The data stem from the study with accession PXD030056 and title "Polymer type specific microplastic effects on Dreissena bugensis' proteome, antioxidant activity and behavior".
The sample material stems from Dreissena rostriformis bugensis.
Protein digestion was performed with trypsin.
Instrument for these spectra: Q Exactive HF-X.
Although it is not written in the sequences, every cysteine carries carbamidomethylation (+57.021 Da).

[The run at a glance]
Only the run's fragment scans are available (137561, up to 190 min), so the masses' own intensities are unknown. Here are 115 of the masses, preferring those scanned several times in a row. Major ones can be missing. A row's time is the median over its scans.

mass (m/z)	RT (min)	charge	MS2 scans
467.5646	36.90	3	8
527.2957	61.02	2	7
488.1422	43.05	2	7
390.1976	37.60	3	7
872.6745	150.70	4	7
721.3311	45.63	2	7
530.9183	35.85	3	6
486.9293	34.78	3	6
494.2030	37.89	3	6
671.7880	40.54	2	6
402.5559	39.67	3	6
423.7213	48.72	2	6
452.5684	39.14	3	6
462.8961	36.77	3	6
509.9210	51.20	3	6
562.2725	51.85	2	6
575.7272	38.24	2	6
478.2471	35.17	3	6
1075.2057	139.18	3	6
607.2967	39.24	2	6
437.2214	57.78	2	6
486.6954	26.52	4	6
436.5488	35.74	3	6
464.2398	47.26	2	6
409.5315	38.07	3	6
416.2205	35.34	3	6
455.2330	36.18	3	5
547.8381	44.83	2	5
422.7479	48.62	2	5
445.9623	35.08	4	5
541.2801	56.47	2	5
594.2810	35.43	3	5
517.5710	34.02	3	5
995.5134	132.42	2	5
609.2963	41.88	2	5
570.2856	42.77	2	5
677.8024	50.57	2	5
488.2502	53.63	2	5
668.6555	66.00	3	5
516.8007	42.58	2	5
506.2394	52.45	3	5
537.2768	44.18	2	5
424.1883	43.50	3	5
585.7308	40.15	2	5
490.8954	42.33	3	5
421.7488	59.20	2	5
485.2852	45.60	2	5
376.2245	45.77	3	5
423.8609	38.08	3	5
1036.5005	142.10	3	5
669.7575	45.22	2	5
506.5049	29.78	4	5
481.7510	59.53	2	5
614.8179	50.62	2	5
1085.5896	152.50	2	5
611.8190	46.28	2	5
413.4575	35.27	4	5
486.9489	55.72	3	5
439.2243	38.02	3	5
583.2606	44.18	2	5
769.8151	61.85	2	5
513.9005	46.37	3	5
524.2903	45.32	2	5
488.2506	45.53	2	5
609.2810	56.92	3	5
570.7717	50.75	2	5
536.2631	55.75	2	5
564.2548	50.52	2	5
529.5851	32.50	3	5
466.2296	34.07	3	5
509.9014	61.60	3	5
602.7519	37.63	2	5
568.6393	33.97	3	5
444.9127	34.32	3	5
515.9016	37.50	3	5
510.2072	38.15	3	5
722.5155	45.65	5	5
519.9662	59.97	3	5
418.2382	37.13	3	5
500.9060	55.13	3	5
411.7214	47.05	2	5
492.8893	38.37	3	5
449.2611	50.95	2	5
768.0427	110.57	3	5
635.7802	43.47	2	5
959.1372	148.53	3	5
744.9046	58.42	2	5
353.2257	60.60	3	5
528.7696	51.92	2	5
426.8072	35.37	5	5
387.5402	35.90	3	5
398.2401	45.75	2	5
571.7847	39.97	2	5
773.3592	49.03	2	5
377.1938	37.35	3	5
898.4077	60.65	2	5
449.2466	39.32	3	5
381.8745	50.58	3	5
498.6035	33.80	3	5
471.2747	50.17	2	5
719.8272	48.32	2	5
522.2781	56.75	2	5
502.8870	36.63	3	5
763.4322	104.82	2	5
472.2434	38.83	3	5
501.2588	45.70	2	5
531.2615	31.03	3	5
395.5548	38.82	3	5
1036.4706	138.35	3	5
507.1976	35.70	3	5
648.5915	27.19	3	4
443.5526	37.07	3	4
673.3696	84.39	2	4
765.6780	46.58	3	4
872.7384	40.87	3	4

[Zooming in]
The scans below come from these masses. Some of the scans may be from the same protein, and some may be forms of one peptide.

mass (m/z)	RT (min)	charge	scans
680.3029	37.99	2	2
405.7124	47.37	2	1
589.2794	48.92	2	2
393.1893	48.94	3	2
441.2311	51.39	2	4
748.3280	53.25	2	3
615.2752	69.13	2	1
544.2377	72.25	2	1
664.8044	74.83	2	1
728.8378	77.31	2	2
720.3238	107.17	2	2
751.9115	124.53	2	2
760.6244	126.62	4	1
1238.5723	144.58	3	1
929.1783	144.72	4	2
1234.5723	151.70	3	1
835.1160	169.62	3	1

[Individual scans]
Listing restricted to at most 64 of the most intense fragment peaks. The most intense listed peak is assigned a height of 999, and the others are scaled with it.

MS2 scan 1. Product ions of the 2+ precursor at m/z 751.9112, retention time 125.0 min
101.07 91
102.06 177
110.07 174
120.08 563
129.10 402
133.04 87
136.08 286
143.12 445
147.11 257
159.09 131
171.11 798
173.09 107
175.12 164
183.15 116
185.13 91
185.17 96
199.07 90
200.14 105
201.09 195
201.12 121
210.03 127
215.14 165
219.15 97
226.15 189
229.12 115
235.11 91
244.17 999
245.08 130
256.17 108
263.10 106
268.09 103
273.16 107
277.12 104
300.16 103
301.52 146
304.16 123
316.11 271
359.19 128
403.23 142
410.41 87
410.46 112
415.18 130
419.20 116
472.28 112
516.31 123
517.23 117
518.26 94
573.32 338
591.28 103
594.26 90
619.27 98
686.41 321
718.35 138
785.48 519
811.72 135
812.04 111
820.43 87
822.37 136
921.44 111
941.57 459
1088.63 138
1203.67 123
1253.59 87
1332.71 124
Proposed sequence: VAEDFGVVITLDPK
Confidence in the match: 0.99
Protein: Glutamine synthetase (DPMN_150788, A0A9D4J6N6, Dreissena polymorpha)
Matched peaks: y1 +K at 147.11 | y2 +P at 244.17 | y3 +D at 359.19 | y4 +L at 472.28 | y5 +T at 573.32 | y6 +I at 686.41 | y7 +V at 785.48 | y9 +GV at 941.57 | y10 +F at 1088.63 | y11 +D at 1203.67 | y12 +E at 1332.71 | b2 +VA at 171.11 | b3 +E at 300.16 | b4 +D at 415.18 | b6 +FG at 619.27 | b7 +V at 718.35 | y1-H2O at 129.10 | y2-H2O at 226.15 | a2 at 143.12 | a6 at 591.28 | internal AE-CO at 173.09 | internal AE at 201.09 | internal LD-CO at 201.12 | internal IT at 215.14 | internal LD at 229.12 | internal DF-CO at 235.11 | internal ED at 245.08 | internal GVV at 256.17 | internal DF at 263.10 | internal AED at 316.11 | imm E at 102.06 | imm F at 120.08

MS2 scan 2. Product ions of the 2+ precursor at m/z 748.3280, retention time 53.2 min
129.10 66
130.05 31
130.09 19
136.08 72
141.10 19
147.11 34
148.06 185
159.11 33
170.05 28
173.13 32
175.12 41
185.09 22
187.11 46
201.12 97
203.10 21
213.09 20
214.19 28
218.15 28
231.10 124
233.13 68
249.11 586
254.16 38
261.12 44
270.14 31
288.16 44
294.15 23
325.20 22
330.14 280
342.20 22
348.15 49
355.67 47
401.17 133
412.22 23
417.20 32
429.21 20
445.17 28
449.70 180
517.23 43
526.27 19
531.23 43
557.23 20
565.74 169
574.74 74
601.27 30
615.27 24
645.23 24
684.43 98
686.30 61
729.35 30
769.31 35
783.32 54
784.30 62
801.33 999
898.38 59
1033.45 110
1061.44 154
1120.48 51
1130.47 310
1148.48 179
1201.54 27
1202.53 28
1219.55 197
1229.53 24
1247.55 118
Proposed sequence: RPASNCDPYSVTE
Confidence in the match: 0.99
Protein: Glutamine synthetase (DPMN_150788, A0A9D4J6N6, Dreissena polymorpha)
Matched peaks: y1 +E at 148.06 | y2 +T at 249.11 | b2 +RP at 254.16 | b3 +A at 325.20 | b5 +SN at 526.27 | b6 +C at 686.30 | b7 +D at 801.33 | b7++ at 401.17 | b8 +P at 898.38 | b8++ at 449.70 | b9 +Y at 1061.44 | b9++ at 531.23 | b10 +S at 1148.48 | b10++ at 574.74 | b11 +V at 1247.55 | y1-H2O at 130.05 | y2-H2O at 231.10 | y4-H2O at 417.20 | b7-H2O at 783.32 | b7-NH3 at 784.30 | b10-H2O at 1130.47 | b10-H2O++ at 565.74 | b11-H2O at 1229.53 | b11-H2O++ at 615.27 | a9 at 1033.45 | a10 at 1120.48 | a11 at 1219.55 | internal SV-CO at 159.11 | internal VT-CO at 173.13 | internal DP-CO at 185.09 | internal SV at 187.11 | internal VT at 201.12 | internal DP at 213.09 | internal PY-CO at 233.13 | internal PY at 261.12 | internal SVT-H2O at 270.14 | internal SVT at 288.16 | internal PASNCD at 645.23 | imm Y at 136.08

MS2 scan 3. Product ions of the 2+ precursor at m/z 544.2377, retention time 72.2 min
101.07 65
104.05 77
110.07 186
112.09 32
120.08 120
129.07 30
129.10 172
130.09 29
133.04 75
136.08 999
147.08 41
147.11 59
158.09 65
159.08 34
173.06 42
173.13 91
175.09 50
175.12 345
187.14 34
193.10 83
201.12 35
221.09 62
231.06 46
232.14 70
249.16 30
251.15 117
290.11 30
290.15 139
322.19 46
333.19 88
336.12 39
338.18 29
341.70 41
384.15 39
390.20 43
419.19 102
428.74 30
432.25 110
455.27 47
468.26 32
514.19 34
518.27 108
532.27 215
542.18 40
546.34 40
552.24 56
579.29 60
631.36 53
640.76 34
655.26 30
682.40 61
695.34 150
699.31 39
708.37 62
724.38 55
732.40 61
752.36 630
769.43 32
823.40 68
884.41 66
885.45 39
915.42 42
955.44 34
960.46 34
Proposed sequence: DGYGYLEDR
Confidence in the match: 0.99
Protein: Glutamine synthetase (DPMN_150788, A0A9D4J6N6, Dreissena polymorpha)
Matched peaks: y1 +R at 175.12 | y2 +D at 290.15 | y3 +E at 419.19 | y4 +L at 532.27 | y5 +Y at 695.34 | y6 +G at 752.36 | y7 +Y at 915.42 | b2 +DG at 173.06 | b3 +Y at 336.12 | y1-NH3 at 158.09 | internal GY-CO at 193.10 | internal GY at 221.09 | internal YGY at 384.15 | imm R-NH3 at 112.09 | imm Y at 136.08

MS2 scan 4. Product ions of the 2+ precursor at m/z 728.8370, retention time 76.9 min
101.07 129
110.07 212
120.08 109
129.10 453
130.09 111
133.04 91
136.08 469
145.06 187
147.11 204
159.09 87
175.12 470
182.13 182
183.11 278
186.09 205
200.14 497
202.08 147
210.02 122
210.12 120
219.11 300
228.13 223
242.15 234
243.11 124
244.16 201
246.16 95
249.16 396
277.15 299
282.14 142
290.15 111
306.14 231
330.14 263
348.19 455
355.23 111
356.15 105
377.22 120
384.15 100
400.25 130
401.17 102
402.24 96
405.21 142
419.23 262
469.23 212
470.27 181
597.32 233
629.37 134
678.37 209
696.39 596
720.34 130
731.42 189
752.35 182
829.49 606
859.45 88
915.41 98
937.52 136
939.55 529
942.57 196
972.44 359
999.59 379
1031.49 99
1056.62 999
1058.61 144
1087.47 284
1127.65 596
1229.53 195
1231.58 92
Against scan 3, the neutral mass is about 369.20 Da heavier. Shared peaks include that scan's y1, y2, y6 and y7.
Proposed sequence: QVAADGYGYLEDR
Confidence in the match: 0.99
Protein: Glutamine synthetase (DPMN_150788, A0A9D4J6N6, Dreissena polymorpha)
Matched peaks: y1 +R at 175.12 | y2 +D at 290.15 | y6 at 752.35 | y7 +Y at 915.41 | y8 +G at 972.44 | y9 +D at 1087.47 | y11 +AA at 1229.53 | b2 +QV at 228.13 | y3-H2O at 401.17 | b2-H2O at 210.12 | b3-NH3 at 282.14 | a1 at 101.07 | a2 at 200.14 | precursor-NH3++ at 720.34 | internal VAA at 242.15 | imm Y at 136.08

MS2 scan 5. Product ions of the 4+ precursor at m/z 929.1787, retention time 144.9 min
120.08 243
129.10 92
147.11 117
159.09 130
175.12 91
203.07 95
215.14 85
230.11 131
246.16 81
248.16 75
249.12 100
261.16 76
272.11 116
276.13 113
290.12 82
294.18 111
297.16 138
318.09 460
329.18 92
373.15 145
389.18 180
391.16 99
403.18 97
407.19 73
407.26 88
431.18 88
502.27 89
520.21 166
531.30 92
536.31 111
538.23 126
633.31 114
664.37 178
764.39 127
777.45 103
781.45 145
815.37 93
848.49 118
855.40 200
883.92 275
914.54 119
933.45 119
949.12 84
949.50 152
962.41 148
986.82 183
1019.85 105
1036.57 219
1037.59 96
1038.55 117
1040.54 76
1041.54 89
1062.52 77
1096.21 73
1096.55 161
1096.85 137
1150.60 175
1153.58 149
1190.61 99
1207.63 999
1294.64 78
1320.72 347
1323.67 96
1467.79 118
Proposed sequence: IAGCNAEVMPSQWEFQIGPCEGIDAGDHLWVGR(me)
Confidence in the match: 0.30
Not ruled out: something unlisted (prob. 0.70)
Protein: Glutamine synthetase (DPMN_150788, A0A9D4J6N6, Dreissena polymorpha), if the peptide is right
Matched peaks: y2 +GR(me) at 246.16 | y4 +WV at 531.30 | y6 +HL at 781.45 | y17++ at 933.45 | b8 at 815.37 | imm F at 120.08 | imm W at 159.09

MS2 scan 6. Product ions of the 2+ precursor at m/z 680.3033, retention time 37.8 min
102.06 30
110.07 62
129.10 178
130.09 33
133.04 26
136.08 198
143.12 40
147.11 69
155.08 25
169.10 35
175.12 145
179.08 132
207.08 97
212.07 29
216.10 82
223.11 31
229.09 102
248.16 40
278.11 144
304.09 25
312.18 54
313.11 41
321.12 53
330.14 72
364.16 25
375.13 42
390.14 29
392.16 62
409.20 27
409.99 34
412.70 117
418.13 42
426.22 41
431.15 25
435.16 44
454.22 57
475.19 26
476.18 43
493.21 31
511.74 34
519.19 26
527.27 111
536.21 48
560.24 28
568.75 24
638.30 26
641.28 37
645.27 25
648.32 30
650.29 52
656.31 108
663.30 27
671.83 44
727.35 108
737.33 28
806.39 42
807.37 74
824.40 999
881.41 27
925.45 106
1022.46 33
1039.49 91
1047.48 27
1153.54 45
Proposed sequence: (carb)-YNNTPAETNHR
Confidence in the match: 0.85
Not ruled out: something unlisted (prob. 0.15)
Protein: Glutamine synthetase (DPMN_150788, A0A9D4J6N6, Dreissena polymorpha)
Matched peaks: y1 +R at 175.12 | y2 +H at 312.18 | y3 +N at 426.22 | y4 +T at 527.27 | y5 +E at 656.31 | y6 +A at 727.35 | y7 +P at 824.40 | y7++ at 412.70 | y8 +T at 925.45 | y9 +N at 1039.49 | y10 +N at 1153.54 | b1 +(carb)-Y at 207.08 | b2 +N at 321.12 | b3 +N at 435.16 | b4 +T at 536.21 | y3-NH3 at 409.20 | y5-H2O at 638.30 | y7-H2O at 806.39 | y7-NH3 at 807.37 | y8-H2O++ at 454.22 | y9-NH3 at 1022.46 | y9-NH3++ at 511.74 | y10-NH3++ at 568.75 | b2-NH3 at 304.09 | b3-NH3 at 418.13 | b4-NH3 at 519.19 | a1 at 179.08 | internal PA at 169.10 | internal NT at 216.10 | internal NN at 229.09 | internal NNT at 330.14 | imm E at 102.06 | imm H at 110.07 | imm Y at 136.08

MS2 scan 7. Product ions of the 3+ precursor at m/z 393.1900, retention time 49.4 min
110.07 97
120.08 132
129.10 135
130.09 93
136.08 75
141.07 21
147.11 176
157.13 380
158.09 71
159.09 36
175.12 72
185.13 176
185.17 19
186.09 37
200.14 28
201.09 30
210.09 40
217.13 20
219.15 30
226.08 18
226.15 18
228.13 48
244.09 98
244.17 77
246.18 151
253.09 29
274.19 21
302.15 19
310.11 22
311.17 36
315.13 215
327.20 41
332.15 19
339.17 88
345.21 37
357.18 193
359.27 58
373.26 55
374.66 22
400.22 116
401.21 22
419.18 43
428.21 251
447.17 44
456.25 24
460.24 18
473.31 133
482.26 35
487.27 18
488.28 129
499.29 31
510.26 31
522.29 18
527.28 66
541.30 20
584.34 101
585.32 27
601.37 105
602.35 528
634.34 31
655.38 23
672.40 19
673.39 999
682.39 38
Proposed sequence: HDGHPFGWPK
Confidence in the match: 0.90
Protein: Glutamine synthetase (DPMN_150788, A0A9D4J6N6, Dreissena polymorpha)
Matched peaks: y1 +K at 147.11 | y2 +P at 244.17 | y4 +GW at 487.27 | y5 +F at 634.34 | b2 +HD at 253.09 | b3 +G at 310.11 | b4 +H at 447.17 | b7++ +PFG at 374.66 | y1-H2O at 129.10 | y1-NH3 at 130.09 | y2-H2O at 226.15 | a4 at 419.18 | imm H at 110.07 | imm F at 120.08 | imm W at 159.09

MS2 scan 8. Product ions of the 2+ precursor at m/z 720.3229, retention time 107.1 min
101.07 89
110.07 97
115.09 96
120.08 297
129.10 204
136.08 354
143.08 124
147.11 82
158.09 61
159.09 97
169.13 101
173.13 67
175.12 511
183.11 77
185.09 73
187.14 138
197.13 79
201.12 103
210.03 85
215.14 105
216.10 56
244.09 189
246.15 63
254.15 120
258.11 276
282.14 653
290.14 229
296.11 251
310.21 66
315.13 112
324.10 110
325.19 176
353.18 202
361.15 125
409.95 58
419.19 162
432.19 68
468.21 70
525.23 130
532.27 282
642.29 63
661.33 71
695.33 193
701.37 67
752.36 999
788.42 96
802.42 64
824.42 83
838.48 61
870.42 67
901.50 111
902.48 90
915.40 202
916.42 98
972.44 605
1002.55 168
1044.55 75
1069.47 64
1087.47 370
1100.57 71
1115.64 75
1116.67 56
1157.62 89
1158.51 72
Relative to scan 4, the neutral mass is about 17.03 Da lighter. Recurring here: scan 4's y1, y2, y6, y8 and y9.
Proposed sequence: (pyro)-QVAADGYGYLEDR
Confidence in the match: 0.99
Protein: Glutamine synthetase (DPMN_150788, A0A9D4J6N6, Dreissena polymorpha)
Matched peaks: y1 +R at 175.12 | y2 +D at 290.14 | y3 +E at 419.19 | y4 +L at 532.27 | y5 +Y at 695.33 | y6 +G at 752.36 | y8 +GY at 972.44 | y9 +D at 1087.47 | y10 +A at 1158.51 | b3 +(pyro)-QVA at 282.14 | b4 +A at 353.18 | b5 +D at 468.21 | b6 +G at 525.23 | y1-NH3 at 158.09 | a2 at 183.11 | a3 at 254.15 | a4 at 325.19 | internal AA-CO at 115.09 | internal AA at 143.08 | internal ADG at 244.09 | internal AAD at 258.11 | internal AADG at 315.13 | imm Q at 101.07 | imm Y at 136.08
Likely interfering peptide: CYLTLTQALEAR, charge 2, m/z 719.87; its peaks: y2 at 246.15 | b2 at 324.10 | y7 at 788.42 | y8 at 901.50 | y9 at 1002.55 | y10 at 1115.64

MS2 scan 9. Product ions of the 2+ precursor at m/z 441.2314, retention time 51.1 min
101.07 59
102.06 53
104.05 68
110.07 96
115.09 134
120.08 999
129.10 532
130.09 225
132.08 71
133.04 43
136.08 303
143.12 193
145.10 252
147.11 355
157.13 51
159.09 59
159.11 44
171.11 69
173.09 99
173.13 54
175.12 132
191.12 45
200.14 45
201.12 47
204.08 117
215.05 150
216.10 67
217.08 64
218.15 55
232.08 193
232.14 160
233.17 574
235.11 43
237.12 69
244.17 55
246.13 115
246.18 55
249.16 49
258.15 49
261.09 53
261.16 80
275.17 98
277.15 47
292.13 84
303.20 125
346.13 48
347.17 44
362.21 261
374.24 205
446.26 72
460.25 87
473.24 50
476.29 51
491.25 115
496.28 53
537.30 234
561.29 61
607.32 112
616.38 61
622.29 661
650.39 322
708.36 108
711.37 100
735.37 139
Proposed sequence: ACLYAGVK
Confidence in the match: 0.85
Not ruled out: ACIYAGVK (prob. 0.15)
I/L variants: identical fragment masses.
Protein: Glutamine synthetase (DPMN_150788, A0A9D4J6N6, Dreissena polymorpha)
Matched peaks (first sequence): y1 +K at 147.11 | y2 +V at 246.18 | y3 +G at 303.20 | y4 +A at 374.24 | y5 +Y at 537.30 | y6 +L at 650.39 | b2 +AC at 232.08 | y1-H2O at 129.10 | y1-NH3 at 130.09 | a2 at 204.08 | internal YAG at 292.13 | imm C(cam) at 133.04 | imm Y at 136.08

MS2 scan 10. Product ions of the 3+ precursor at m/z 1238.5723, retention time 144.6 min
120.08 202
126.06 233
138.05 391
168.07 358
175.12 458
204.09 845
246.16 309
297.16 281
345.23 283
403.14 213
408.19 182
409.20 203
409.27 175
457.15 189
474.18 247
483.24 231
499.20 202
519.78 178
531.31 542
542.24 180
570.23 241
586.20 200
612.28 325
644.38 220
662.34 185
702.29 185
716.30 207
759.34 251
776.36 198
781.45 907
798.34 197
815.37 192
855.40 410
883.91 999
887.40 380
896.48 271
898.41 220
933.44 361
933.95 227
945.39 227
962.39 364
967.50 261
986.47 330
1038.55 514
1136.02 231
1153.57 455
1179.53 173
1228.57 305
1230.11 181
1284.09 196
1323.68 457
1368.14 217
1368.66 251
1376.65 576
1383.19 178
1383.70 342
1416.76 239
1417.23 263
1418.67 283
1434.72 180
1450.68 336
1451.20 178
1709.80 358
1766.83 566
Proposed sequence: IAGCNAEVMPSQWEFQIGPCEGIDAGDHLWVGR(me)
Confidence in the match: 0.35
Not ruled out: something unlisted (prob. 0.65)
Protein: Glutamine synthetase (DPMN_150788, A0A9D4J6N6, Dreissena polymorpha), if the peptide is right
Matched peaks: y2 +GR(me) at 246.16 | y3 +V at 345.23 | y4 +W at 531.31 | y5 +L at 644.38 | y6 +H at 781.45 | y7 +D at 896.48 | y17++ at 933.44 | y21++ at 1228.57 | b7 at 716.30 | b8 +V at 815.37 | y22-NH3++ at 1284.09 | b5-NH3 at 499.20 | b6-NH3 at 570.23 | b8-NH3 at 798.34 | internal AGCN at 403.14 | imm F at 120.08

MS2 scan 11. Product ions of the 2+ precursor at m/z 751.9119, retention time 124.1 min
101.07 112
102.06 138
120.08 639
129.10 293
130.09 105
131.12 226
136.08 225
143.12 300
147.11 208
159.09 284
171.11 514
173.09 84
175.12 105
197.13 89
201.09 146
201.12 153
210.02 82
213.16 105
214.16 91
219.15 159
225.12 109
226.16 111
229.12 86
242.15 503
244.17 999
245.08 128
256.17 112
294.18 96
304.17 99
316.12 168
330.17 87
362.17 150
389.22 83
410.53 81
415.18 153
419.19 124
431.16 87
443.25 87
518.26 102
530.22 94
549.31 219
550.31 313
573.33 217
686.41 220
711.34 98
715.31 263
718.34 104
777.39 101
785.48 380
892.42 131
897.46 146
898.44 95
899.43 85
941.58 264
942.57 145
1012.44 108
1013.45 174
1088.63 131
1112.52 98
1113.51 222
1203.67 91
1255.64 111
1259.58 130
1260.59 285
Same precursor as scan 1. Recurring here: scan 1's b7, y1, y2, y5, y6, y7, y10 and y11.
Proposed sequence: VAEDFGVVITLDPK
Confidence in the match: 0.99
Protein: Glutamine synthetase (DPMN_150788, A0A9D4J6N6, Dreissena polymorpha)
Matched peaks: y1 +K at 147.11 | y2 +P at 244.17 | y5 +TLD at 573.33 | y6 +I at 686.41 | y7 +V at 785.48 | y10 +FGV at 1088.63 | y11 +D at 1203.67 | b2 +VA at 171.11 | b4 +ED at 415.18 | b7 +FGV at 718.34 | y1-H2O at 129.10 | y1-NH3 at 130.09 | y2-H2O at 226.16 | a2 at 143.12 | internal GVV at 256.17 | internal FGV at 304.17 | internal AED at 316.12 | internal DFGV at 419.19 | internal ITLD at 443.25 | imm E at 102.06 | imm F at 120.08

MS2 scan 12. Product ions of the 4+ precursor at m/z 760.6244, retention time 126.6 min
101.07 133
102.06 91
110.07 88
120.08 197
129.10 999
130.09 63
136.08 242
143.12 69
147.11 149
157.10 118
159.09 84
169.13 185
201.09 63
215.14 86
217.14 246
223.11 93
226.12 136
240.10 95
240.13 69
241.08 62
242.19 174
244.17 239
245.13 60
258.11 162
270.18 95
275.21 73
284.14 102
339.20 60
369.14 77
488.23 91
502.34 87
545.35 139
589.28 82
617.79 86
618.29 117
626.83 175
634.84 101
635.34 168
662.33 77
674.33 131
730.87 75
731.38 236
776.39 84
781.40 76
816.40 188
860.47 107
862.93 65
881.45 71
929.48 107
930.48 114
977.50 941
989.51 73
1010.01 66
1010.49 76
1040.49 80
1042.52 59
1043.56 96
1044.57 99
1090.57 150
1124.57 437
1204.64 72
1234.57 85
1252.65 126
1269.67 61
Proposed sequence: GE(me)KPWFGIEQEYTLLGHDGHPFGWPK
Confidence in the match: 0.80
Not ruled out: something unlisted (prob. 0.20)
Protein: Glutamine synthetase (DPMN_150788, A0A9D4J6N6, Dreissena polymorpha), if the peptide is right
Matched peaks: y1 +K at 147.11 | y2 +P at 244.17 | y6 at 731.38 | y9 +DGH at 1040.49 | y10++ +H at 589.28 | y11 +G at 1234.57 | y11++ at 617.79 | y12++ +L at 674.33 | y13++ +L at 730.87 | y14++ +T at 781.40 | y15++ +Y at 862.93 | b2 +GE(me) at 201.09 | b7 at 816.40 | b8 +I at 929.48 | y1-H2O at 129.10 | y1-NH3 at 130.09 | internal PWFG at 488.23 | imm Q at 101.07 | imm E at 102.06 | imm H at 110.07 | imm F at 120.08 | imm Y at 136.08 | imm W at 159.09 | y11++ M+1 at 618.29 | b8 M+1 at 930.48

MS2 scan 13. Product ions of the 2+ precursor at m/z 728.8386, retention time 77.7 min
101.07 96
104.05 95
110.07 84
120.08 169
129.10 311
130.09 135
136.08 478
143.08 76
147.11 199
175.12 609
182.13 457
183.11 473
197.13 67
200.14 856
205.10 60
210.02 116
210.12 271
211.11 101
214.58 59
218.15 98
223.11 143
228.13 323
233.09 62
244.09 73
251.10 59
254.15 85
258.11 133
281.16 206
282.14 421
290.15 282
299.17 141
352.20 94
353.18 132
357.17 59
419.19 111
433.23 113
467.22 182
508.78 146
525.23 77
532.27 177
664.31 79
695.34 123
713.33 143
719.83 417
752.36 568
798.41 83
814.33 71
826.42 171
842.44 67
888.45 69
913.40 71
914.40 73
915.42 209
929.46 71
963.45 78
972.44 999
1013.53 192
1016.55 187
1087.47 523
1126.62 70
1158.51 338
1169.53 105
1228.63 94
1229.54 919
The same precursor as scan 4. The peaks in common include scan 4's b2, y1, y2, y6, y7, y8, y9 and y11.
Proposed sequence: QVAADGYGYLEDR
Confidence in the match: 0.99
Protein: Glutamine synthetase (DPMN_150788, A0A9D4J6N6, Dreissena polymorpha)
Matched peaks: y1 +R at 175.12 | y2 +D at 290.15 | y3 +E at 419.19 | y4 +L at 532.27 | y5 +Y at 695.34 | y6 +G at 752.36 | y7 +Y at 915.42 | y8 +G at 972.44 | y9 +D at 1087.47 | y10 +A at 1158.51 | y11 +A at 1229.54 | b2 +QV at 228.13 | b3 +A at 299.17 | b2-H2O at 210.12 | b2-NH3 at 211.11 | b3-H2O at 281.16 | b3-NH3 at 282.14 | b4-H2O at 352.20 | b4-NH3 at 353.18 | b5-H2O at 467.22 | b6-NH3 at 525.23 | a1 at 101.07 | a2 at 200.14 | precursor-H2O++ at 719.83 | internal AA at 143.08 | internal ADG at 244.09 | internal AAD at 258.11 | imm Y at 136.08

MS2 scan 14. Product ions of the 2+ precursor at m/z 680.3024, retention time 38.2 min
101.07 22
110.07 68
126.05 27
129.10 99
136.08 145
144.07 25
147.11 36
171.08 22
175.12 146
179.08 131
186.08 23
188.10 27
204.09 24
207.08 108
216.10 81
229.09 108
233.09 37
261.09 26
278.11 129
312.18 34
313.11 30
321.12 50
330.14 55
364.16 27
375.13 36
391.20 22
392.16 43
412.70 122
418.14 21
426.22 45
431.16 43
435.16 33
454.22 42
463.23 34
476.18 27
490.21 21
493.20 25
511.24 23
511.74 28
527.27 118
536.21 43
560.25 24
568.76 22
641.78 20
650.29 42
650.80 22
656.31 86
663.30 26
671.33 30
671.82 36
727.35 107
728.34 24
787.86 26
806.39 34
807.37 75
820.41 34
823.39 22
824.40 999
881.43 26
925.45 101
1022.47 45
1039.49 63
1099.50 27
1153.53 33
Same precursor as scan 6 and at about the same time. Shared peaks include scan 6's y4, y5, y6, y7, y7++, y8, y9 and y10.
Proposed sequence: (carb)-YNNTPAETNHR
Confidence in the match: 0.90
Protein: Glutamine synthetase (DPMN_150788, A0A9D4J6N6, Dreissena polymorpha)
Matched peaks: y1 +R at 175.12 | y2 +H at 312.18 | y3 +N at 426.22 | y4 +T at 527.27 | y5 +E at 656.31 | y6 +A at 727.35 | y7 +P at 824.40 | y7++ at 412.70 | y8 +T at 925.45 | y8++ at 463.23 | y9 +N at 1039.49 | y10 +N at 1153.53 | b1 +(carb)-Y at 207.08 | b2 +N at 321.12 | b3 +N at 435.16 | b4 +T at 536.21 | y7-H2O at 806.39 | y7-NH3 at 807.37 | y8-H2O++ at 454.22 | y9-NH3 at 1022.47 | y9-H2O++ at 511.24 | y9-NH3++ at 511.74 | y10-NH3++ at 568.76 | b3-NH3 at 418.14 | a1 at 179.08 | internal NT-CO at 188.10 | internal NT at 216.10 | internal NN at 229.09 | internal NNT at 330.14 | internal PAETNH at 650.29 | imm H at 110.07 | imm Y at 136.08

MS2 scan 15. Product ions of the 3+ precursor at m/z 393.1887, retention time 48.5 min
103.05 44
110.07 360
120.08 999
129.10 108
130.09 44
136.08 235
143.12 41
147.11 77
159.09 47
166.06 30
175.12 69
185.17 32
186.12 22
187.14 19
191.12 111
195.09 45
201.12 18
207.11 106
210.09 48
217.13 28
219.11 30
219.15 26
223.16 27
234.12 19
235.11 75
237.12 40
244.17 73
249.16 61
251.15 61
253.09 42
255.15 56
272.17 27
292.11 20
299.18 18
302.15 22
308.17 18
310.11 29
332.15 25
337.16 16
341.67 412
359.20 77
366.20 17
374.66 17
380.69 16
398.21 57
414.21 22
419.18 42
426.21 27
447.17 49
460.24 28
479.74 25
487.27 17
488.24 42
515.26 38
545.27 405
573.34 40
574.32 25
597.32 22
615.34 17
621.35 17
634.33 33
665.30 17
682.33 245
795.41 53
Same precursor as scan 7. Shared peaks include that scan's b2, b3, b4, b7++, y1, y2, y4 and y5.
Proposed sequence: HDGHPFGWPK
Confidence in the match: 0.95
Protein: Glutamine synthetase (DPMN_150788, A0A9D4J6N6, Dreissena polymorpha)
Matched peaks: y1 +K at 147.11 | y2 +P at 244.17 | y4 +GW at 487.27 | y5 +F at 634.33 | y6++ +P at 366.20 | b2 +HD at 253.09 | b3 +G at 310.11 | b4 +H at 447.17 | b7++ +PFG at 374.66 | y1-H2O at 129.10 | y1-NH3 at 130.09 | y3-NH3++ at 207.11 | b3-H2O at 292.11 | a4 at 419.18 | internal PFG at 302.15 | imm H at 110.07 | imm F at 120.08 | imm W at 159.09

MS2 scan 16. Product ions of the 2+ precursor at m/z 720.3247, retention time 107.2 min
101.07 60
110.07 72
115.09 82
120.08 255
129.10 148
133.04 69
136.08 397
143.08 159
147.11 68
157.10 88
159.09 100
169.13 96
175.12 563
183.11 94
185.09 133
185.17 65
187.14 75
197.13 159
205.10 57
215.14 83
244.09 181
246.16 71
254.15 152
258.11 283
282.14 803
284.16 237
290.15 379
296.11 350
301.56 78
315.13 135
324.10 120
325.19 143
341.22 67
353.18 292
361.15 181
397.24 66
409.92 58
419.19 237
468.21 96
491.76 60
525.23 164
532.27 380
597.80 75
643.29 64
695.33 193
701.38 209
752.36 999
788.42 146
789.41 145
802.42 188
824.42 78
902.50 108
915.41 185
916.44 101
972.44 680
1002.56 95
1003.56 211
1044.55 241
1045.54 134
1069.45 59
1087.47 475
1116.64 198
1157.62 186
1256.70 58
Same precursor as scan 8 and at about the same time. The peaks in common include scan 8's y1, y2, y3, y4, y5, y6, y8 and y9.
Proposed sequence: (pyro)-QVAADGYGYLEDR
Confidence in the match: 0.99
Protein: Glutamine synthetase (DPMN_150788, A0A9D4J6N6, Dreissena polymorpha)
Matched peaks: y1 +R at 175.12 | y2 +D at 290.15 | y3 +E at 419.19 | y4 +L at 532.27 | y5 +Y at 695.33 | y6 +G at 752.36 | y8 +GY at 972.44 | y9 +D at 1087.47 | b3 +(pyro)-QVA at 282.14 | b4 +A at 353.18 | b5 +D at 468.21 | b6 +G at 525.23 | y9-H2O at 1069.45 | a2 at 183.11 | a3 at 254.15 | a4 at 325.19 | internal AA-CO at 115.09 | internal AA at 143.08 | internal ADG at 244.09 | internal AAD at 258.11 | internal AADG at 315.13 | imm Q at 101.07 | imm Y at 136.08

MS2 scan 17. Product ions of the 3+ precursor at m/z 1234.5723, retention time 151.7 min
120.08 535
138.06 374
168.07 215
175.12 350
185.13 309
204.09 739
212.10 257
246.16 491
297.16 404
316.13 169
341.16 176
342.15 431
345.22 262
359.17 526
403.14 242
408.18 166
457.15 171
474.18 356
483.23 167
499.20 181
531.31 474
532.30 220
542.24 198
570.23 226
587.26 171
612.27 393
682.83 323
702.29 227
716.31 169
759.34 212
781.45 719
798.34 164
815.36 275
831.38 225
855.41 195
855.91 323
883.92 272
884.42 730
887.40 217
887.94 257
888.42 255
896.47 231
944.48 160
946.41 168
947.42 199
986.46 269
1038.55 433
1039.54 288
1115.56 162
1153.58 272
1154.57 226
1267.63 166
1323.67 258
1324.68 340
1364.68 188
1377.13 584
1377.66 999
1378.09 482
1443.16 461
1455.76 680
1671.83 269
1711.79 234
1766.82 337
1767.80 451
Proposed sequence: IAGCNAEVMPSQWEFQIGPCEGIDAGDHLWVGR at M+2
Confidence in the match: 0.60
Not ruled out: something unlisted (prob. 0.40)
Protein: Glutamine synthetase (DPMN_150788, A0A9D4J6N6, Dreissena polymorpha), if the peptide is right
Matched peaks: y1 +R at 175.12 | y24++ at 1377.66 | y25++ +M at 1443.16 | b2 +IA at 185.13 | b6 at 587.26 | b7 +E at 716.31 | b8 +V at 815.36 | b9 +M at 946.41 | b5-NH3 at 499.20 | b6-NH3 at 570.23 | b8-NH3 at 798.34 | imm F at 120.08 | b9 M+1 at 947.42

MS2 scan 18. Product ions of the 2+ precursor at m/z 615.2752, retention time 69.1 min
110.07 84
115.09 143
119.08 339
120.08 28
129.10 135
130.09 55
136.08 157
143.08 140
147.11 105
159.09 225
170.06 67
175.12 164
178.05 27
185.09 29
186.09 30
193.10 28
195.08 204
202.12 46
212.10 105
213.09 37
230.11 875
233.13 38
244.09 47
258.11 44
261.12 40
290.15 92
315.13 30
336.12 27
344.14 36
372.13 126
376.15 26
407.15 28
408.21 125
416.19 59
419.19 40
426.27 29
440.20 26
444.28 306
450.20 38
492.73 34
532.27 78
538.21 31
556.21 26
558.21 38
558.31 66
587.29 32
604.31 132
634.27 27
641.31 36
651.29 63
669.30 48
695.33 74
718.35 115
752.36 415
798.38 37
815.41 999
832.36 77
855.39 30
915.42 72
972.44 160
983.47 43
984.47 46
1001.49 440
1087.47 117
Compared with scan 3, this peptide measures about 142.08 Da heavier. Shared peaks include scan 3's y1, y2, y3, y4, y5, y6 and y7. Shifted by that mass: scan 3's b2 to 315.13 (b4 here).
Proposed sequence: AADGYGYLEDR
Confidence in the match: 0.99
Protein: Glutamine synthetase (DPMN_150788, A0A9D4J6N6, Dreissena polymorpha)
Matched peaks: y1 +R at 175.12 | y2 +D at 290.15 | y3 +E at 419.19 | y4 +L at 532.27 | y5 +Y at 695.33 | y6 +G at 752.36 | y7 +Y at 915.42 | y8 +G at 972.44 | y9 +D at 1087.47 | b2 +AA at 143.08 | b3 +D at 258.11 | b4 +G at 315.13 | a2 at 115.09 | a3 at 230.11 | internal ADG at 244.09 | internal DGY at 336.12 | internal ADGY at 407.15 | imm Y at 136.08

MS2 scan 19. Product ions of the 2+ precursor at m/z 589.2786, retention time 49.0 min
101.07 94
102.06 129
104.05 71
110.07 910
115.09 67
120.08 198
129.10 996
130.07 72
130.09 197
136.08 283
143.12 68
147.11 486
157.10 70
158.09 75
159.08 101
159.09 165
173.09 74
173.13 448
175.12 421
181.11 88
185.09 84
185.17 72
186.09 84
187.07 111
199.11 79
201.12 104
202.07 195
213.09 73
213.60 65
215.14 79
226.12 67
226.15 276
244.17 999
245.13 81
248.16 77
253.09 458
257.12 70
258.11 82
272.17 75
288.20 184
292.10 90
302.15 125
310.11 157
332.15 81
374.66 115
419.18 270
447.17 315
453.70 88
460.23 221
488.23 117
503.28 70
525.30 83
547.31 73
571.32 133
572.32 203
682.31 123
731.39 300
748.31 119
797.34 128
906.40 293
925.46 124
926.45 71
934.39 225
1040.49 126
The same neutral mass as scan 15, at another charge and at about the same time. Recurring here: that scan's b2, b3, b4, b7++, y1 and y2.
Proposed sequence: HDGHPFGWPK
Confidence in the match: 0.99
Protein: Glutamine synthetase (DPMN_150788, A0A9D4J6N6, Dreissena polymorpha)
Matched peaks: y1 +K at 147.11 | y2 +P at 244.17 | y6 at 731.39 | y8 +GH at 925.46 | y9 +D at 1040.49 | b2 +HD at 253.09 | b3 +G at 310.11 | b4 +H at 447.17 | b7 +PFG at 748.31 | b7++ at 374.66 | b8 +W at 934.39 | y1-H2O at 129.10 | y1-NH3 at 130.09 | y2-H2O at 226.15 | b3-H2O at 292.10 | a4 at 419.18 | a8 at 906.40 | internal PF at 245.13 | internal PFG at 302.15 | internal PFGW at 488.23 | imm H at 110.07 | imm F at 120.08 | imm W at 159.09

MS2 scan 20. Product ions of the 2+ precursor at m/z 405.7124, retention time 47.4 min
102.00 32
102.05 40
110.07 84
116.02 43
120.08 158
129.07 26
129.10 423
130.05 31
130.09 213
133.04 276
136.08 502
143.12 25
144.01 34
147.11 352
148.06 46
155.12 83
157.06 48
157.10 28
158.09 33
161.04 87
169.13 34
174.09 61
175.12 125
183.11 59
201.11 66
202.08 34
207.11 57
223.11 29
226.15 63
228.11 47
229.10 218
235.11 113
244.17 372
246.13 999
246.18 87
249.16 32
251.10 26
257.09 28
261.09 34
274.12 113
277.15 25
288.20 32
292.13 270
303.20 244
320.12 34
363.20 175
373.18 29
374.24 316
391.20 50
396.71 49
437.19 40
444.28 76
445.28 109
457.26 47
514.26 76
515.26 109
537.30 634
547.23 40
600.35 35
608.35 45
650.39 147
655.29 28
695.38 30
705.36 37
Against scan 9, this peptide measures about 71.04 Da lighter. Shared peaks include scan 9's y1, y2, y3, y4, y5 and y6.
Proposed sequence: CLYAGVK
Confidence in the match: 0.90
Not ruled out: CIYAGVK (prob. 0.05)
I/L variants: identical fragment masses.
Protein: Glutamine synthetase (DPMN_150788, A0A9D4J6N6, Dreissena polymorpha)
Matched peaks (first sequence): y1 +K at 147.11 | y2 +V at 246.18 | y3 +G at 303.20 | y4 +A at 374.24 | y5 +Y at 537.30 | y6 +L at 650.39 | b2 +CL at 274.12 | b3 +Y at 437.19 | y1-H2O at 129.10 | y1-NH3 at 130.09 | a1 at 133.04 | a2 at 246.13 | precursor-H2O++ at 396.71 | internal AG at 129.07 | internal GV at 157.10 | internal YA-CO at 207.11 | internal YA at 235.11 | internal LY-CO at 249.16 | internal LY at 277.15 | internal YAG at 292.13 | internal YAGV at 391.20 | imm Y at 136.08

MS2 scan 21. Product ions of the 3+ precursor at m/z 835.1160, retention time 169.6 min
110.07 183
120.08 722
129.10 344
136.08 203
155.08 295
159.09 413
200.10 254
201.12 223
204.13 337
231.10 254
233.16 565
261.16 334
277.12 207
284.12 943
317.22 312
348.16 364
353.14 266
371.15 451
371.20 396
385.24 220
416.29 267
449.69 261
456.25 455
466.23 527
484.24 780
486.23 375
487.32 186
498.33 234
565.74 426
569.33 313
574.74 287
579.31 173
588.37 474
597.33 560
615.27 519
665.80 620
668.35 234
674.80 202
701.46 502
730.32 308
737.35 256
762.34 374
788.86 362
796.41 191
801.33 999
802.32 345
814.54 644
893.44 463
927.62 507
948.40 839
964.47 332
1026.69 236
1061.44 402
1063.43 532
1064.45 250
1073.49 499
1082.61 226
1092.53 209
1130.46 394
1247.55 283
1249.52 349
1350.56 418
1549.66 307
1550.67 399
Proposed sequence: none found

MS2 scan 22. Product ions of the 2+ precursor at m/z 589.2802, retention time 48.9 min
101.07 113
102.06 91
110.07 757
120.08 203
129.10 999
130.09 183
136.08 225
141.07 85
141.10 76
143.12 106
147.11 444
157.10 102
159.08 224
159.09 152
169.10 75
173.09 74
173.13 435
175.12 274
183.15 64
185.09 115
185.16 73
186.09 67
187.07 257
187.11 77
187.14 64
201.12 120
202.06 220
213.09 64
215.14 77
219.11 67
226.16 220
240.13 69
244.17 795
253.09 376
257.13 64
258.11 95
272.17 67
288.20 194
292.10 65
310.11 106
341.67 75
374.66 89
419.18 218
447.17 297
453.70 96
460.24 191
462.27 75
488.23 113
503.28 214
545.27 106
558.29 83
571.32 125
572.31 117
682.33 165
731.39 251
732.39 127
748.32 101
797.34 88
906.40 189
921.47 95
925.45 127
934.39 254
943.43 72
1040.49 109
Same neutral mass as scan 15, in a different charge state and at about the same time. Recurring here: that scan's b2, b3, b4, b7++, y1 and y2.
Proposed sequence: HDGHPFGWPK
Confidence in the match: 0.99
Protein: Glutamine synthetase (DPMN_150788, A0A9D4J6N6, Dreissena polymorpha)
Matched peaks: y1 +K at 147.11 | y2 +P at 244.17 | y6 at 731.39 | y9 +DGH at 1040.49 | b2 +HD at 253.09 | b3 +G at 310.11 | b4 +H at 447.17 | b7 +PFG at 748.32 | b7++ at 374.66 | b8 +W at 934.39 | y1-H2O at 129.10 | y1-NH3 at 130.09 | y2-H2O at 226.16 | b3-H2O at 292.10 | a4 at 419.18 | a8 at 906.40 | internal PFGW at 488.23 | imm H at 110.07 | imm F at 120.08 | imm W at 159.09

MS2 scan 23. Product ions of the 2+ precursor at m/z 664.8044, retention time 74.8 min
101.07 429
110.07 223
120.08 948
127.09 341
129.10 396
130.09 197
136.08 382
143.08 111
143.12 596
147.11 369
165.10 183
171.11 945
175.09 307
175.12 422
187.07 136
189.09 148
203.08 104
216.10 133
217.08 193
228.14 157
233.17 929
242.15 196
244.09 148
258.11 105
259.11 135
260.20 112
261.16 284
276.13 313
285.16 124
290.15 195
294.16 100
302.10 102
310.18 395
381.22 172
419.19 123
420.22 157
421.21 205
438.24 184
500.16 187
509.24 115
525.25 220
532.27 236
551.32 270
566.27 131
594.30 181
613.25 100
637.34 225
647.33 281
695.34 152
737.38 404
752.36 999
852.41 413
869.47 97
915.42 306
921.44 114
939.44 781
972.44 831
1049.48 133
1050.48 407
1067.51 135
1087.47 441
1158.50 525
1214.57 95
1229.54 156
Against scan 18, the neutral mass is about 99.06 Da heavier. The peaks in common include scan 18's y2, y3, y4, y5, y6, y7, y8 and y9.
Proposed sequence: VAADGYGYLEDR
Confidence in the match: 0.90
Protein: Glutamine synthetase (DPMN_150788, A0A9D4J6N6, Dreissena polymorpha)
Matched peaks: y1 +R at 175.12 | y2 +D at 290.15 | y3 +E at 419.19 | y4 +L at 532.27 | y5 +Y at 695.34 | y6 +G at 752.36 | y7 +Y at 915.42 | y8 +G at 972.44 | y9 +D at 1087.47 | y10 +A at 1158.50 | y11 +A at 1229.54 | b2 +VA at 171.11 | b3 +A at 242.15 | a2 at 143.12 | internal ADG at 244.09 | internal AAD at 258.11 | imm Y at 136.08

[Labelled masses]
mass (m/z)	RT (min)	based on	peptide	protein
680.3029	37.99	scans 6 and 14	(carb)-YNNTPAETNHR	Glutamine synthetase (A0A9D4J6N6)
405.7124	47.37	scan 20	CLYAGVK	Glutamine synthetase (A0A9D4J6N6)
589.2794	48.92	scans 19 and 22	HDGHPFGWPK	Glutamine synthetase (A0A9D4J6N6)
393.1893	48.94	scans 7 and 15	HDGHPFGWPK	Glutamine synthetase (A0A9D4J6N6)
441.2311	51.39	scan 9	ACLYAGVK	Glutamine synthetase (A0A9D4J6N6)
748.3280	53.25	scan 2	RPASNCDPYSVTE	Glutamine synthetase (A0A9D4J6N6)
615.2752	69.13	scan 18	AADGYGYLEDR	Glutamine synthetase (A0A9D4J6N6)
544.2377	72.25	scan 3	DGYGYLEDR	Glutamine synthetase (A0A9D4J6N6)
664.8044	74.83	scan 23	VAADGYGYLEDR	Glutamine synthetase (A0A9D4J6N6)
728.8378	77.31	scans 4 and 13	QVAADGYGYLEDR	Glutamine synthetase (A0A9D4J6N6)
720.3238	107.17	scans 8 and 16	(pyro)-QVAADGYGYLEDR	Glutamine synthetase (A0A9D4J6N6)
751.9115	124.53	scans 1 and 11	VAEDFGVVITLDPK	Glutamine synthetase (A0A9D4J6N6)
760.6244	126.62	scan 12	GE(me)KPWFGIEQEYTLLGHDGHPFGWPK (uncertain)	Glutamine synthetase (A0A9D4J6N6), if the peptide is right
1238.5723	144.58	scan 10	IAGCNAEVMPSQWEFQIGPCEGIDAGDHLWVGR(me) (only a guess)	Glutamine synthetase (A0A9D4J6N6), if the peptide is right
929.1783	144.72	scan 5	IAGCNAEVMPSQWEFQIGPCEGIDAGDHLWVGR(me) (only a guess)	Glutamine synthetase (A0A9D4J6N6), if the peptide is right
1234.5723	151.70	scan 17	IAGCNAEVMPSQWEFQIGPCEGIDAGDHLWVGR at M+2 (uncertain)	Glutamine synthetase (A0A9D4J6N6), if the peptide is right
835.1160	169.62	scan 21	unassigned	-

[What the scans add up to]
- Scans 1, 2, 3, 4, 6, 7, 8, 9, 11, 13, 14, 15, 16, 18, 19, 20, 22 and 23: 10 peptides of Glutamine synthetase (DPMN_150788, A0A9D4J6N6, Dreissena polymorpha). These scans cover residues 106-116, 144-153, 184-191, 230-243 and 330-355 of its 365 residues. Scans 5, 10, 12 and 17 may belong here too.